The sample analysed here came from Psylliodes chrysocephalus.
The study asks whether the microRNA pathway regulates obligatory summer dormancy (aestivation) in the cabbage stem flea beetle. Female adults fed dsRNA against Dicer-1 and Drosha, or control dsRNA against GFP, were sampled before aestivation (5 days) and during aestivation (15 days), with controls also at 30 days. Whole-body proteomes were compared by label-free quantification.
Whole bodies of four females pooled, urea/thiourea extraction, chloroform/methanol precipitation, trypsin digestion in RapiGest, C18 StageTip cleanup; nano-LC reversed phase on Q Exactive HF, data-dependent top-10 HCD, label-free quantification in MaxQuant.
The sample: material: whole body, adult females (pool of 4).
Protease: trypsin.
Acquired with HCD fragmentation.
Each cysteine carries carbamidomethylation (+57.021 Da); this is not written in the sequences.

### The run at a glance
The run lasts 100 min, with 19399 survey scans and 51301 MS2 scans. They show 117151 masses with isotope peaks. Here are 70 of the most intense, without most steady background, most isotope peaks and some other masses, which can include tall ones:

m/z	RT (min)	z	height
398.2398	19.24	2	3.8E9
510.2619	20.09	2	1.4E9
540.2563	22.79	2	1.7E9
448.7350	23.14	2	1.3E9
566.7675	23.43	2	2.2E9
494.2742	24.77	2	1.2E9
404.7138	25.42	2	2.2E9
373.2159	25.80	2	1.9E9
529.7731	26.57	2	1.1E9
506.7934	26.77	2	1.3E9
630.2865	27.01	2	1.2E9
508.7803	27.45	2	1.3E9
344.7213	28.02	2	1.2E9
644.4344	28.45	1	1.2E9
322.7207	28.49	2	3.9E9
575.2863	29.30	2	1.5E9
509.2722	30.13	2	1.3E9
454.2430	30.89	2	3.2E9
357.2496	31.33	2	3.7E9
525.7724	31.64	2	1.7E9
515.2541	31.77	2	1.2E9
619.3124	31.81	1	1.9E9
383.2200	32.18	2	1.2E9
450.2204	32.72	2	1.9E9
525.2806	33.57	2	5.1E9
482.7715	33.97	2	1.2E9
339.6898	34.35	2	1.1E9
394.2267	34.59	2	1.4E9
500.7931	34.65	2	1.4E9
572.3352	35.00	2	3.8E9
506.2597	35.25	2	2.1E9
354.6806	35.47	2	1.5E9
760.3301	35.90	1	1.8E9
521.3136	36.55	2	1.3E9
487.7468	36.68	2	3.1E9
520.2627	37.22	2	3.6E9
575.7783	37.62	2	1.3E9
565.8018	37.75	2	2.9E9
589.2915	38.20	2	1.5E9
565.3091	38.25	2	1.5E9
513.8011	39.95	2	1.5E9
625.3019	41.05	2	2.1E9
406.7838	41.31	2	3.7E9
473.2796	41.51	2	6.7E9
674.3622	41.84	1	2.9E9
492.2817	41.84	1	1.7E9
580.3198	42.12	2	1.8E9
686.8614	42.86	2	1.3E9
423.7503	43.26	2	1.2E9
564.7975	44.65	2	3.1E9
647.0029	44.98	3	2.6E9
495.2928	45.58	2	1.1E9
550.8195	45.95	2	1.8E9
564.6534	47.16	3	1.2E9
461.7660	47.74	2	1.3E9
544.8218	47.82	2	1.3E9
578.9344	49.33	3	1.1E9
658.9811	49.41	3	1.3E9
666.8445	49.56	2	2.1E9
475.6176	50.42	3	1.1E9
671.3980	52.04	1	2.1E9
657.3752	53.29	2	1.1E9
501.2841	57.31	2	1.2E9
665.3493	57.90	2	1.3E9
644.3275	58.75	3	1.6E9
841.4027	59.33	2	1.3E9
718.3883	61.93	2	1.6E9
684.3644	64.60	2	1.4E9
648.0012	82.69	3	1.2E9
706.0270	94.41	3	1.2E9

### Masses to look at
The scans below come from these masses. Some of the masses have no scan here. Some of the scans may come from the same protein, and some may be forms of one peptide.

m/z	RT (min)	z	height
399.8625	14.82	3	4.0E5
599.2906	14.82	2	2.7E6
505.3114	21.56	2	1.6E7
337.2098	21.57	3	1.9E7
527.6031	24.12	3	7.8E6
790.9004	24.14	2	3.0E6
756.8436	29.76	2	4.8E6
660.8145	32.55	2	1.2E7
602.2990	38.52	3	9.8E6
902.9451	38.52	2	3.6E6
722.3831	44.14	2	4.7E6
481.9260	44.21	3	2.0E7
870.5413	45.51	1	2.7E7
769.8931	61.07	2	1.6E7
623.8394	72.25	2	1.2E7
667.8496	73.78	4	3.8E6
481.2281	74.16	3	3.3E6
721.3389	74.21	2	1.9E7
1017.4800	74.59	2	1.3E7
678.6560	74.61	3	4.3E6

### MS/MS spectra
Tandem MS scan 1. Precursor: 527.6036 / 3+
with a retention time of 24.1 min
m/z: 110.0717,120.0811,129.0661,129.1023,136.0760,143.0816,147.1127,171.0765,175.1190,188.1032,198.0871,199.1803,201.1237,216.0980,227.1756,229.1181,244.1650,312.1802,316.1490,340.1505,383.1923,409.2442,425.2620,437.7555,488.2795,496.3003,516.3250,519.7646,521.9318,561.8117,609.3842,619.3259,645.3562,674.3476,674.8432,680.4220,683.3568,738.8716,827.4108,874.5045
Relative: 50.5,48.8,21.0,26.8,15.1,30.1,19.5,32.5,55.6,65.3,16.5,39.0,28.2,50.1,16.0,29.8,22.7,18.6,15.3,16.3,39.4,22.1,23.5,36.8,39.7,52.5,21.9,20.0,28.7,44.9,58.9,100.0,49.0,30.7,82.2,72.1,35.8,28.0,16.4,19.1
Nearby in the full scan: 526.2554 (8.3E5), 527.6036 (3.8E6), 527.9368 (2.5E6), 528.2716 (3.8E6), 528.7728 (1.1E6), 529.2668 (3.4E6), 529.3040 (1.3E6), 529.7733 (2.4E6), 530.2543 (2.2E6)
Possible sequences:
* NTQDFTGHALALHR - 99%
Peak labels: 175.1190 is y1, 312.1802 is y2, 425.2620 is y3, 496.3003 is y4, 609.3842 is y5, 680.4220 is y6, 409.2442 is y7²⁺, 874.5045 is y8, 437.7555 is y8²⁺, 488.2795 is y9²⁺, 561.8117 is y10²⁺, 619.3259 is y11²⁺, 683.3568 is y12²⁺, 216.0980 is b2, 674.3476 is y12-H2O²⁺, 674.8432 is y12-NH3²⁺, 198.0871 is b2-H2O, 188.1032 is a2, 521.9318 is p-NH3³⁺, 110.0717 is imm H, 120.0811 is imm F

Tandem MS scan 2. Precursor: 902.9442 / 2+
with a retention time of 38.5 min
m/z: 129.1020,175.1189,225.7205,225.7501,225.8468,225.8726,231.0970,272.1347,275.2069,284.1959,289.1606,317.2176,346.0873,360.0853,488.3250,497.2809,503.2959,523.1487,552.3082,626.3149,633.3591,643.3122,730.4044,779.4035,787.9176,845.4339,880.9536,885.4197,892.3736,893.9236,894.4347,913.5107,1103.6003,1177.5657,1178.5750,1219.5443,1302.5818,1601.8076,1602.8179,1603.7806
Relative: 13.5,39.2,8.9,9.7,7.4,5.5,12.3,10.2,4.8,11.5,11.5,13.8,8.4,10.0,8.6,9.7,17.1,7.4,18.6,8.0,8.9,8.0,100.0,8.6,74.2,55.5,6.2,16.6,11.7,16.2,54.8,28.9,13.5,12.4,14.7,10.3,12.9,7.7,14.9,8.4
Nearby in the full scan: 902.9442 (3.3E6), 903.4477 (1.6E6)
Possible sequences:
* DDDYLNRPAIETINR - 99%
Peak labels: 175.1189 is y1, 289.1606 is y2, 503.2959 is y4, 913.5107 is y8, 730.4044 is y12²⁺, 787.9176 is y13²⁺, 845.4339 is y14²⁺, 346.0873 is b3, 892.3736 is b7, 1302.5818 is b11, 272.1347 is y2-NH3, 779.4035 is y13-NH3²⁺, 894.4347 is p-NH3²⁺, 231.0970 is internal ET

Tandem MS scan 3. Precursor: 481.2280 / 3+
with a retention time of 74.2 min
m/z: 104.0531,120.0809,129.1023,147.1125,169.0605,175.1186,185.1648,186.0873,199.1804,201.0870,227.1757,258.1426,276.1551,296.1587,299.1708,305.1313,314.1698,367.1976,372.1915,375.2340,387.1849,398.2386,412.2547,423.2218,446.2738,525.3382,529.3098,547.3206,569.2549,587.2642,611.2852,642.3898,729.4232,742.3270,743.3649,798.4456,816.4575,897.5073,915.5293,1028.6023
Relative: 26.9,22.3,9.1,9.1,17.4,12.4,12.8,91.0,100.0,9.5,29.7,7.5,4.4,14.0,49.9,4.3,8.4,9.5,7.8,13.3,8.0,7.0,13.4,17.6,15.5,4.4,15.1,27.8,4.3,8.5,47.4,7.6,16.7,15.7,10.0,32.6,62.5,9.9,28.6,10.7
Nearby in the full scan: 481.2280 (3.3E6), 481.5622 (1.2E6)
Possible sequences:
* EALASDLMGMFEK - 99%
Peak labels: 147.1125 is y1, 276.1551 is y2, 423.2218 is y3, 611.2852 is y5, 742.3270 is y6, 201.0870 is b2, 314.1698 is b3, 587.2642 is b6, 129.1023 is y1-H2O, 258.1426 is y2-H2O, 296.1587 is b3-H2O, 367.1976 is b4-H2O, 569.2549 is b6-H2O, 387.1849 is internal LASD, 104.0531 is imm M, 120.0809 is imm F

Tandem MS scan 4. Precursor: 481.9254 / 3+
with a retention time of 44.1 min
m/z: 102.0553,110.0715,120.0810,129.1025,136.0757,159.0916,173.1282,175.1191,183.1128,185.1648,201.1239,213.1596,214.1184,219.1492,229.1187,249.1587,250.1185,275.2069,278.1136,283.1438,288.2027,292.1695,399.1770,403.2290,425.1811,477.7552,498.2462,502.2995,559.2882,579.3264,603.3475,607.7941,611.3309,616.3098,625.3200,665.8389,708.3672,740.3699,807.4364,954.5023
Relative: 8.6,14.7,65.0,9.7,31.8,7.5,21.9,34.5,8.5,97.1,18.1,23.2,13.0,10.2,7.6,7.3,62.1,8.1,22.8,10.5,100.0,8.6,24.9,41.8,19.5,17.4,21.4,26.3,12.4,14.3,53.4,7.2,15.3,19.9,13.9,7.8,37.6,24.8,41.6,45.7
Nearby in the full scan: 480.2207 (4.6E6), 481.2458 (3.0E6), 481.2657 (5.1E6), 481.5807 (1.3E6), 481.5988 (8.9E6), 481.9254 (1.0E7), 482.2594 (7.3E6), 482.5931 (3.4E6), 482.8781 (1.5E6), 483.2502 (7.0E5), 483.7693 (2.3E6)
Possible sequences:
* LVNYFVEEFKR - 99%
Peak labels: 175.1191 is y1, 579.3264 is y4, 708.3672 is y5, 807.4364 is y6, 954.5023 is y7, 477.7552 is y7²⁺, 559.2882 is y8²⁺, 616.3098 is y9²⁺, 665.8389 is y10²⁺, 213.1596 is b2, 607.7941 is y9-NH3²⁺, 185.1648 is a2, 201.1239 is internal VE-CO, 214.1184 is internal VN, 229.1187 is internal VE, 250.1185 is internal NY-CO, 278.1136 is internal NY, 425.1811 is internal NYF, 102.0553 is imm E, 120.0810 is imm F, 136.0757 is imm Y

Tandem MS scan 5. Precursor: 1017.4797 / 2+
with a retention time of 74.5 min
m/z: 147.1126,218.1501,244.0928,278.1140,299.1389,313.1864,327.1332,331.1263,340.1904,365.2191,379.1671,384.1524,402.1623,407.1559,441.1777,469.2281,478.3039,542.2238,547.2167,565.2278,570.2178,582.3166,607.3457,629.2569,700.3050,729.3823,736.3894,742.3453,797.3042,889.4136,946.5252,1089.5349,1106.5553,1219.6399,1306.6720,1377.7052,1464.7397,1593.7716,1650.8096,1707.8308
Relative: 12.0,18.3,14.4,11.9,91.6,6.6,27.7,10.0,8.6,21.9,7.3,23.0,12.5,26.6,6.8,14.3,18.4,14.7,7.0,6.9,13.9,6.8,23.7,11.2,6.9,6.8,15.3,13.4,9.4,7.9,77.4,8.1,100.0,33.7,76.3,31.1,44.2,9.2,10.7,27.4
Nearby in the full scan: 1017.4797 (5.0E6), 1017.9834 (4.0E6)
Possible sequences:
* YYGGESASICPLEELFAK - 99%
Peak labels: 147.1126 is y1, 218.1501 is y2, 365.2191 is y3, 478.3039 is y4, 607.3457 is y5, 736.3894 is y6, 946.5252 is y8, 1106.5553 is y9, 1219.6399 is y10, 1306.6720 is y11, 1377.7052 is y12, 1464.7397 is y13, 1593.7716 is y14, 1650.8096 is y15, 1707.8308 is y16, 327.1332 is b2, 384.1524 is b3, 441.1777 is b4, 570.2178 is b5, 1089.5349 is y9-NH3, 797.3042 is b8-H2O, 299.1389 is a2, 542.2238 is a5, 244.0928 is internal GGE, 278.1140 is internal YGG, 331.1263 is internal GGES, 407.1559 is internal YGGE, 469.2281 is internal PLEE, 582.3166 is internal PLEEL, 729.3823 is internal PLEELF

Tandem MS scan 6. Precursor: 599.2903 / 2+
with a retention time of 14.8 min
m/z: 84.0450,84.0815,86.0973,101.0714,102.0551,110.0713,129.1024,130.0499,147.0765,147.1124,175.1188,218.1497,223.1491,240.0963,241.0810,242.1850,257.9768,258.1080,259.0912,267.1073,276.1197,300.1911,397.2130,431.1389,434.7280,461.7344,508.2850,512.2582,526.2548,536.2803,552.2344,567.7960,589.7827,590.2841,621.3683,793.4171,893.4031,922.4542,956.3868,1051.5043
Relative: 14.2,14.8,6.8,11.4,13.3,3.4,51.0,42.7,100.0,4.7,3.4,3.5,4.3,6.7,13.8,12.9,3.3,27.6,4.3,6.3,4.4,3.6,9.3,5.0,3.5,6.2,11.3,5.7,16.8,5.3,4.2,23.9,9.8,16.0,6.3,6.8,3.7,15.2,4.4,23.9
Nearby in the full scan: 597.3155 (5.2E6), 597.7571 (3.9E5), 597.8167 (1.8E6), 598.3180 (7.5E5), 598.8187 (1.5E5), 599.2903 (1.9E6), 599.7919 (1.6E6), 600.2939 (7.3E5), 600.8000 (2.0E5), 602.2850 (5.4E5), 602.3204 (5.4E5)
Possible sequences:
* IKHELGDEEQ - 99%
Peak labels: 147.0765 is y1, 276.1197 is y2, 956.3868 is y8, 242.1850 is b2, 508.2850 is b4, 621.3683 is b5, 793.4171 is b7, 397.2130 is b7²⁺, 922.4542 is b8, 461.7344 is b8²⁺, 1051.5043 is b9, 526.2548 is b9²⁺, 130.0499 is y1-NH3, 258.1080 is y2-H2O, 259.0912 is y2-NH3, 590.2841 is p-H2O²⁺, 267.1073 is internal HE, 431.1389 is internal GDEE, 84.0450 is imm E-H2O, 84.0815 is imm K-NH3, 86.0973 is imm L/I, 101.0714 is imm Q, 102.0551 is imm E, 110.0713 is imm H

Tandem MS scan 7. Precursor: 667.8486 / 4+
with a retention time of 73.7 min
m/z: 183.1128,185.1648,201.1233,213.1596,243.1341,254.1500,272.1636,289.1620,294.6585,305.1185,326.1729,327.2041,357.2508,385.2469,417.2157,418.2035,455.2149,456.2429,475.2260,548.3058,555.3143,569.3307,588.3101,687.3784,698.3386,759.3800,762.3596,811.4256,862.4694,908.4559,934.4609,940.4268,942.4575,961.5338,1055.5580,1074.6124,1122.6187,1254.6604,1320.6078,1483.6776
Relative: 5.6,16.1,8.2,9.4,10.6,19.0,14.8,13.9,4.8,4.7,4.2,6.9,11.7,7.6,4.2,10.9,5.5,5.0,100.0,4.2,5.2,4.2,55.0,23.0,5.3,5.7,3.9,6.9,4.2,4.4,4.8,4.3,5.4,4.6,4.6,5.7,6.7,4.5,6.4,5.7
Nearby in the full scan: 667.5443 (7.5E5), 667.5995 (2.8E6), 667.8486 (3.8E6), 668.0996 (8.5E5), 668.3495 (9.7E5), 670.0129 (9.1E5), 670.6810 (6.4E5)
Possible sequences:
* LSAIYGGTYMLDKPIDEIVLGEGGR at M+1 - 90%
Peak labels: 289.1620 is y3, 418.2035 is y4, 475.2260 is y5, 588.3101 is y6, 294.6585 is y6²⁺, 687.3784 is y7, 1254.6604 is y12, 201.1233 is b2, 272.1636 is b3, 385.2469 is b4, 548.3058 is b5, 934.4609 is b17²⁺, 183.1128 is b2-H2O, 254.1500 is b3-H2O, 908.4559 is b9-H2O, 357.2508 is a4, 185.1648 is internal IV-CO, 213.1596 is internal IV, 243.1341 is internal EI, 326.1729 is internal PID, 455.2149 is internal PIDE

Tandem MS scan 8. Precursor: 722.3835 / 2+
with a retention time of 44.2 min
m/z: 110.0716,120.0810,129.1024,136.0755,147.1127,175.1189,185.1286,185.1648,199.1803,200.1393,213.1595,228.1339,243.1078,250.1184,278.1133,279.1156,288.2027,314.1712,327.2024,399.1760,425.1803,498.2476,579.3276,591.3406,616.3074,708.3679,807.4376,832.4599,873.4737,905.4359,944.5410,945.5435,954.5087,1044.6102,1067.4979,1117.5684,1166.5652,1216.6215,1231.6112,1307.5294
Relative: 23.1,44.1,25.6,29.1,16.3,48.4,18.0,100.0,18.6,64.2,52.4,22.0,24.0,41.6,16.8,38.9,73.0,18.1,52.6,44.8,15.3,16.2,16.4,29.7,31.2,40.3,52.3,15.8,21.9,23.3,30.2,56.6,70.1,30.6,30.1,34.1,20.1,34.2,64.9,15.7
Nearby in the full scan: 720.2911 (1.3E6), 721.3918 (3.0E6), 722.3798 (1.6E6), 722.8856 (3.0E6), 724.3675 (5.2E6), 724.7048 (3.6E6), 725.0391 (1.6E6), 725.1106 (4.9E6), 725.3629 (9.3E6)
Same neutral mass as scan 4, in a different charge state and at about the same time. Recurring here: scan 4's b2, y1, y4, y5, y6, y7 and y9²⁺.
Possible sequences:
* LVNYFVEEFKR - 99%
Peak labels: 175.1189 is y1, 579.3276 is y4, 708.3679 is y5, 807.4376 is y6, 954.5087 is y7, 1117.5684 is y8, 1231.6112 is y9, 616.3074 is y9²⁺, 213.1595 is b2, 327.2024 is b3, 185.1648 is a2, 250.1184 is internal NY-CO, 278.1133 is internal NY, 425.1803 is internal NYF, 120.0810 is imm F, 136.0755 is imm Y

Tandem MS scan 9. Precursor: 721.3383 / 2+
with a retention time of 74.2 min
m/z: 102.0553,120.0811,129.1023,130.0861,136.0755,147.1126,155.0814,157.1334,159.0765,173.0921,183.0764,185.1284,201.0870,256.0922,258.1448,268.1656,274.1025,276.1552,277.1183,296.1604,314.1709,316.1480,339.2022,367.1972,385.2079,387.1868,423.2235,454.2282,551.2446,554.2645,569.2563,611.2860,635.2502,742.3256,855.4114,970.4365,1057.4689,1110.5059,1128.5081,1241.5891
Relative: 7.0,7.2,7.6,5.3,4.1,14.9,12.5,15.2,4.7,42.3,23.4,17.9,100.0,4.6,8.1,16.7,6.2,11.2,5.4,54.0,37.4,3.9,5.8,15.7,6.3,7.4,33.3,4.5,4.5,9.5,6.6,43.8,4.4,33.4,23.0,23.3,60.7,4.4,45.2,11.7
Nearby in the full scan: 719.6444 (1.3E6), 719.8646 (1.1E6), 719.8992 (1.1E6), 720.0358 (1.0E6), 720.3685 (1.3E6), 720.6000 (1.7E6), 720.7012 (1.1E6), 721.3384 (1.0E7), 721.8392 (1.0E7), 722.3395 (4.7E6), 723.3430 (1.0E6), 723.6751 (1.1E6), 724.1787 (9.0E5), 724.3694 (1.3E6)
The same neutral mass as scan 3, at another charge and at about the same time. Recurring here: scan 3's b2, b3, y1, y2, y3, y5 and y6.
Possible sequences:
* EALASDLMGMFEK - 99%
Peak labels: 147.1126 is y1, 276.1552 is y2, 423.2235 is y3, 554.2645 is y4, 611.2860 is y5, 742.3256 is y6, 855.4114 is y7, 970.4365 is y8, 1057.4689 is y9, 1128.5081 is y10, 1241.5891 is y11, 201.0870 is b2, 314.1709 is b3, 385.2079 is b4, 129.1023 is y1-H2O, 130.0861 is y1-NH3, 258.1448 is y2-H2O, 183.0764 is b2-H2O, 296.1604 is b3-H2O, 367.1972 is b4-H2O, 454.2282 is b5-H2O, 569.2563 is b6-H2O, 102.0553 is a1, 173.0921 is a2, 157.1334 is internal AL-CO, 159.0765 is internal AS, 185.1284 is internal AL, 256.0922 is internal ASD-H2O, 274.1025 is internal ASD, 277.1183 is internal FE, 316.1480 is internal SDL, 387.1868 is internal LASD, 120.0811 is imm F

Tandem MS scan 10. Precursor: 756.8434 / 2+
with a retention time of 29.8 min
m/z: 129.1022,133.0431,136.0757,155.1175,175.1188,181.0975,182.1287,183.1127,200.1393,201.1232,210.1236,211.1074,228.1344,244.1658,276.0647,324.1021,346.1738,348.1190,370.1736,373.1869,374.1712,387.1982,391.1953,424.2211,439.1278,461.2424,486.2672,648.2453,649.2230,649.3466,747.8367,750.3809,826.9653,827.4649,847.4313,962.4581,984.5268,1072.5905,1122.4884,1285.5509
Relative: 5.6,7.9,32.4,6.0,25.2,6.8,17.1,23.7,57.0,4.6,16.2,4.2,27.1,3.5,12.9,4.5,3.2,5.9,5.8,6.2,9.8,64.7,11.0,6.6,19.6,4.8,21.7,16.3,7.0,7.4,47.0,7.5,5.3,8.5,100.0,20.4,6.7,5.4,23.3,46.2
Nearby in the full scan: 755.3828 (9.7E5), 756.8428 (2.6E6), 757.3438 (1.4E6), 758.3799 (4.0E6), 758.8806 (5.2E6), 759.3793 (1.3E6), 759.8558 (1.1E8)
Possible sequences:
* QVYCDPTYVPDR - 99%
Peak labels: 175.1188 is y1, 387.1982 is y3, 486.2672 is y4, 750.3809 is y6, 847.4313 is y7, 424.2211 is y7²⁺, 962.4581 is y8, 1122.4884 is y9, 1285.5509 is y10, 228.1344 is b2, 391.1953 is b3, 370.1736 is y3-NH3, 210.1236 is b2-H2O, 211.1074 is b2-NH3, 373.1869 is b3-H2O, 374.1712 is b3-NH3, 648.2453 is b5-H2O, 649.2230 is b5-NH3, 200.1393 is a2, 747.8367 is p-H2O²⁺, 276.0647 is internal CD, 324.1021 is internal YC, 439.1278 is internal YCD, 461.2424 is internal PTYV, 133.0431 is imm C(cam), 136.0757 is imm Y

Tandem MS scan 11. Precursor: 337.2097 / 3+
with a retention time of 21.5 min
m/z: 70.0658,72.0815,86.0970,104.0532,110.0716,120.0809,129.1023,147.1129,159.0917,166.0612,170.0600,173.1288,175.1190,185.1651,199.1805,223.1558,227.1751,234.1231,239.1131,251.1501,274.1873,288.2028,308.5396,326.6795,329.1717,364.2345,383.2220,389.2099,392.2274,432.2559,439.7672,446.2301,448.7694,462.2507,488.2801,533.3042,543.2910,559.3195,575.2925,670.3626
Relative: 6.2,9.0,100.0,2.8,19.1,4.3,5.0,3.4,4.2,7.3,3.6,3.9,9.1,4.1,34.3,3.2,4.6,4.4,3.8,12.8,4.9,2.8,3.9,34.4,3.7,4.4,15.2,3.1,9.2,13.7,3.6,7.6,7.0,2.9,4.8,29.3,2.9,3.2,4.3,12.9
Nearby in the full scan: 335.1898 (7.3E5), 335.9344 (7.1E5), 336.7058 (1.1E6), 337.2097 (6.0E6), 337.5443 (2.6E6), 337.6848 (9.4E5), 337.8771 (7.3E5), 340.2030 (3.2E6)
Possible sequences:
* LLIHTGVTR - 99%
Peak labels: 175.1190 is y1, 432.2559 is y4, 533.3042 is y5, 670.3626 is y6, 392.2274 is y7²⁺, 448.7694 is y8²⁺, 227.1751 is b2, 326.6795 is y6-H2O²⁺, 383.2220 is y7-H2O²⁺, 439.7672 is y8-H2O²⁺, 199.1805 is a2, 223.1558 is internal IH-CO, 239.1131 is internal HT, 251.1501 is internal IH, 364.2345 is internal LIH, 72.0815 is imm V, 86.0970 is imm L/I, 110.0716 is imm H

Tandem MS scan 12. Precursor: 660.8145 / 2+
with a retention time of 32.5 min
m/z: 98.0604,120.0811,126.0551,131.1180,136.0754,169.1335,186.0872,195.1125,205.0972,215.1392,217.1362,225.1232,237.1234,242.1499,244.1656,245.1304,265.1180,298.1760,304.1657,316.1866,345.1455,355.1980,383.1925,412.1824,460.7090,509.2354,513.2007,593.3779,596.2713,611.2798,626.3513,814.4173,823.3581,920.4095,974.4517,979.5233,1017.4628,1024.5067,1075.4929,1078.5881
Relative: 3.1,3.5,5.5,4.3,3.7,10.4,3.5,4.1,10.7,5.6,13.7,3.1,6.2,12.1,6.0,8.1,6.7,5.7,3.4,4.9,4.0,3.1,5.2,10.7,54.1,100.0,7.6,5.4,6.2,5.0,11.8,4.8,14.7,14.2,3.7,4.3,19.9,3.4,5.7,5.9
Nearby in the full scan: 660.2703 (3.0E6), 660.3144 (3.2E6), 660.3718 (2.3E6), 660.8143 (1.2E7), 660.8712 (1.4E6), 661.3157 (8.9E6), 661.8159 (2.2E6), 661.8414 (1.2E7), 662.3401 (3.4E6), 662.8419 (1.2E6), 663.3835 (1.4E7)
Possible sequences:
* FGVPPPDESYGR - 90%
Peak labels: 611.2798 is y5, 823.3581 is y7, 412.1824 is y7²⁺, 920.4095 is y8, 460.7090 is y8²⁺, 1017.4628 is y9, 509.2354 is y9²⁺, 205.0972 is b2, 304.1657 is b3, 195.1125 is internal PP, 120.0811 is imm F, 136.0754 is imm Y

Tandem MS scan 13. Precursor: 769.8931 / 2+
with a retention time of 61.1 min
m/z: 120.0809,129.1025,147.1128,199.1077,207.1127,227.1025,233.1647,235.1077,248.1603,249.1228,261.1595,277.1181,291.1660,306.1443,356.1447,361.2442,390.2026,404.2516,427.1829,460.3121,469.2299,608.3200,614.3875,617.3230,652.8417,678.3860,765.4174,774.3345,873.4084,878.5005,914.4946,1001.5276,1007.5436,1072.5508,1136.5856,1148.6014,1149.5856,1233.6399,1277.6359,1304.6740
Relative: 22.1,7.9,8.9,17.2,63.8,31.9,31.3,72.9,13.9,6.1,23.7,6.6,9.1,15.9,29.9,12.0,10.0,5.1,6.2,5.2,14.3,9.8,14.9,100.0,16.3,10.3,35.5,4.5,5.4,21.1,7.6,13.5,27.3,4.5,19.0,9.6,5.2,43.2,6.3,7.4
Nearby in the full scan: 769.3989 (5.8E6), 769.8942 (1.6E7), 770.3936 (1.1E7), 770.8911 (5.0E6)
Possible sequences:
* SFAPEEISSMVLTK - 99%
Peak labels: 147.1128 is y1, 248.1603 is y2, 361.2442 is y3, 460.3121 is y4, 678.3860 is y6, 765.4174 is y7, 878.5005 is y8, 1007.5436 is y9, 1136.5856 is y10, 1233.6399 is y11, 617.3230 is y11²⁺, 1304.6740 is y12, 652.8417 is y12²⁺, 235.1077 is b2, 306.1443 is b3, 129.1025 is y1-H2O, 608.3200 is y11-H2O²⁺, 207.1127 is a2, 199.1077 is internal PE-CO, 227.1025 is internal PE, 356.1447 is internal PEE, 427.1829 is internal APEE, 469.2299 is internal PEEI, 120.0809 is imm F

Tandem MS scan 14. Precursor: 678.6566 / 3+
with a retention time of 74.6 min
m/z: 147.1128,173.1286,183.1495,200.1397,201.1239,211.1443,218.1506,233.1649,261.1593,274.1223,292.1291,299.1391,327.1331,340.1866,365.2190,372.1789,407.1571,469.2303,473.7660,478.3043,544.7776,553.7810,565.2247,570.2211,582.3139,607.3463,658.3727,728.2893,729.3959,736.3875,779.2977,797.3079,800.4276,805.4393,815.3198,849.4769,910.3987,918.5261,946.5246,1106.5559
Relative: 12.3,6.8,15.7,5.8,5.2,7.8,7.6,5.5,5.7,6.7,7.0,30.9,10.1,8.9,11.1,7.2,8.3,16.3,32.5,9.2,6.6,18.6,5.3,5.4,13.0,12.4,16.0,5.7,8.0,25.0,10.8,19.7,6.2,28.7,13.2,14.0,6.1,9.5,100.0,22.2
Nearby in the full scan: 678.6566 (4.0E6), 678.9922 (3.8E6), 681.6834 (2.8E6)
The same neutral mass as scan 5, in a different charge state and at about the same time. The peaks in common include scan 5's y1, y2, y3, y4, y5, y6, y8 and y9.
Possible sequences:
* YYGGESASICPLEELFAK - 99%
Peak labels: 147.1128 is y1, 218.1506 is y2, 365.2190 is y3, 478.3043 is y4, 607.3463 is y5, 736.3875 is y6, 849.4769 is y7, 946.5246 is y8, 473.7660 is y8²⁺, 1106.5559 is y9, 553.7810 is y9²⁺, 327.1331 is b2, 570.2211 is b5, 728.2893 is b7, 815.3198 is b8, 200.1397 is y2-H2O, 201.1239 is y2-NH3, 544.7776 is y9-H2O²⁺, 797.3079 is b8-H2O, 910.3987 is b9-H2O, 299.1391 is a2, 183.1495 is internal PL-CO, 211.1443 is internal PL, 233.1649 is internal LF-CO, 261.1593 is internal LF, 274.1223 is internal IC, 340.1866 is internal PLE, 372.1789 is internal LEE, 407.1571 is internal YGGE, 469.2303 is internal PLEE, 582.3139 is internal PLEEL

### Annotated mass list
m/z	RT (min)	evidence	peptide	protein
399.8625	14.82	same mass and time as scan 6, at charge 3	IKHELGDEEQ	Rab GDP dissociation inhibitor (A0A9P0G5Q4)
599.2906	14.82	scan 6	IKHELGDEEQ	Rab GDP dissociation inhibitor (A0A9P0G5Q4)
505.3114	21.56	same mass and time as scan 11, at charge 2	LLIHTGVTR	Rab GDP dissociation inhibitor (A0A9P0G5Q4)
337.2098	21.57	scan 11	LLIHTGVTR	Rab GDP dissociation inhibitor (A0A9P0G5Q4)
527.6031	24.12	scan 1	NTQDFTGHALALHR	Rab GDP dissociation inhibitor (A0A9P0G5Q4)
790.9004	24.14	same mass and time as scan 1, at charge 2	NTQDFTGHALALHR	Rab GDP dissociation inhibitor (A0A9P0G5Q4)
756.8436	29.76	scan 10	QVYCDPTYVPDR	Rab GDP dissociation inhibitor (A0A9P0G5Q4)
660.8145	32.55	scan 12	FGVPPPDESYGR	Rab GDP dissociation inhibitor (A0A9P0G5Q4)
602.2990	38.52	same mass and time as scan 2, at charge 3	DDDYLNRPAIETINR	Rab GDP dissociation inhibitor (A0A9P0G5Q4)
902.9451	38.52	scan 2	DDDYLNRPAIETINR	Rab GDP dissociation inhibitor (A0A9P0G5Q4)
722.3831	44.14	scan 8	LVNYFVEEFKR	Heat shock protein 70 (A0A9P0GBN2)
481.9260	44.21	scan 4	LVNYFVEEFKR	Heat shock protein 70 (A0A9P0GBN2)
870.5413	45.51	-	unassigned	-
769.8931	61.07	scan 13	SFAPEEISSMVLTK	Heat shock protein 70 (A0A9P0GBN2)
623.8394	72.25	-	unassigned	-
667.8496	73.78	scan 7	LSAIYGGTYMLDKPIDEIVLGEGGR at M+1	Rab GDP dissociation inhibitor (A0A9P0G5Q4)
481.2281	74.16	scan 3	EALASDLMGMFEK	Rab GDP dissociation inhibitor (A0A9P0G5Q4)
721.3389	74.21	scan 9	EALASDLMGMFEK	Rab GDP dissociation inhibitor (A0A9P0G5Q4)
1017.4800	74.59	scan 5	YYGGESASICPLEELFAK	Rab GDP dissociation inhibitor (A0A9P0G5Q4)
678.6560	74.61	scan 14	YYGGESASICPLEELFAK	Rab GDP dissociation inhibitor (A0A9P0G5Q4)

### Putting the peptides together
- Scans 1, 2, 3, 5, 6, 7, 9, 10, 11, 12 and 14: 9 peptides of Rab GDP dissociation inhibitor (PSYICH_LOCUS1420, A0A9P0G5Q4). These scans cover residues 38-67, 89-97, 124-136, 179-207, 240-264, 279-290 and 434-443 of its 443 residues.
- Scans 4, 8 and 13: 2 peptides of Heat shock protein 70 (PSYICH_LOCUS4921, A0A9P0GBN2). These scans cover residues 113-126 and 238-248 of its 633 residues.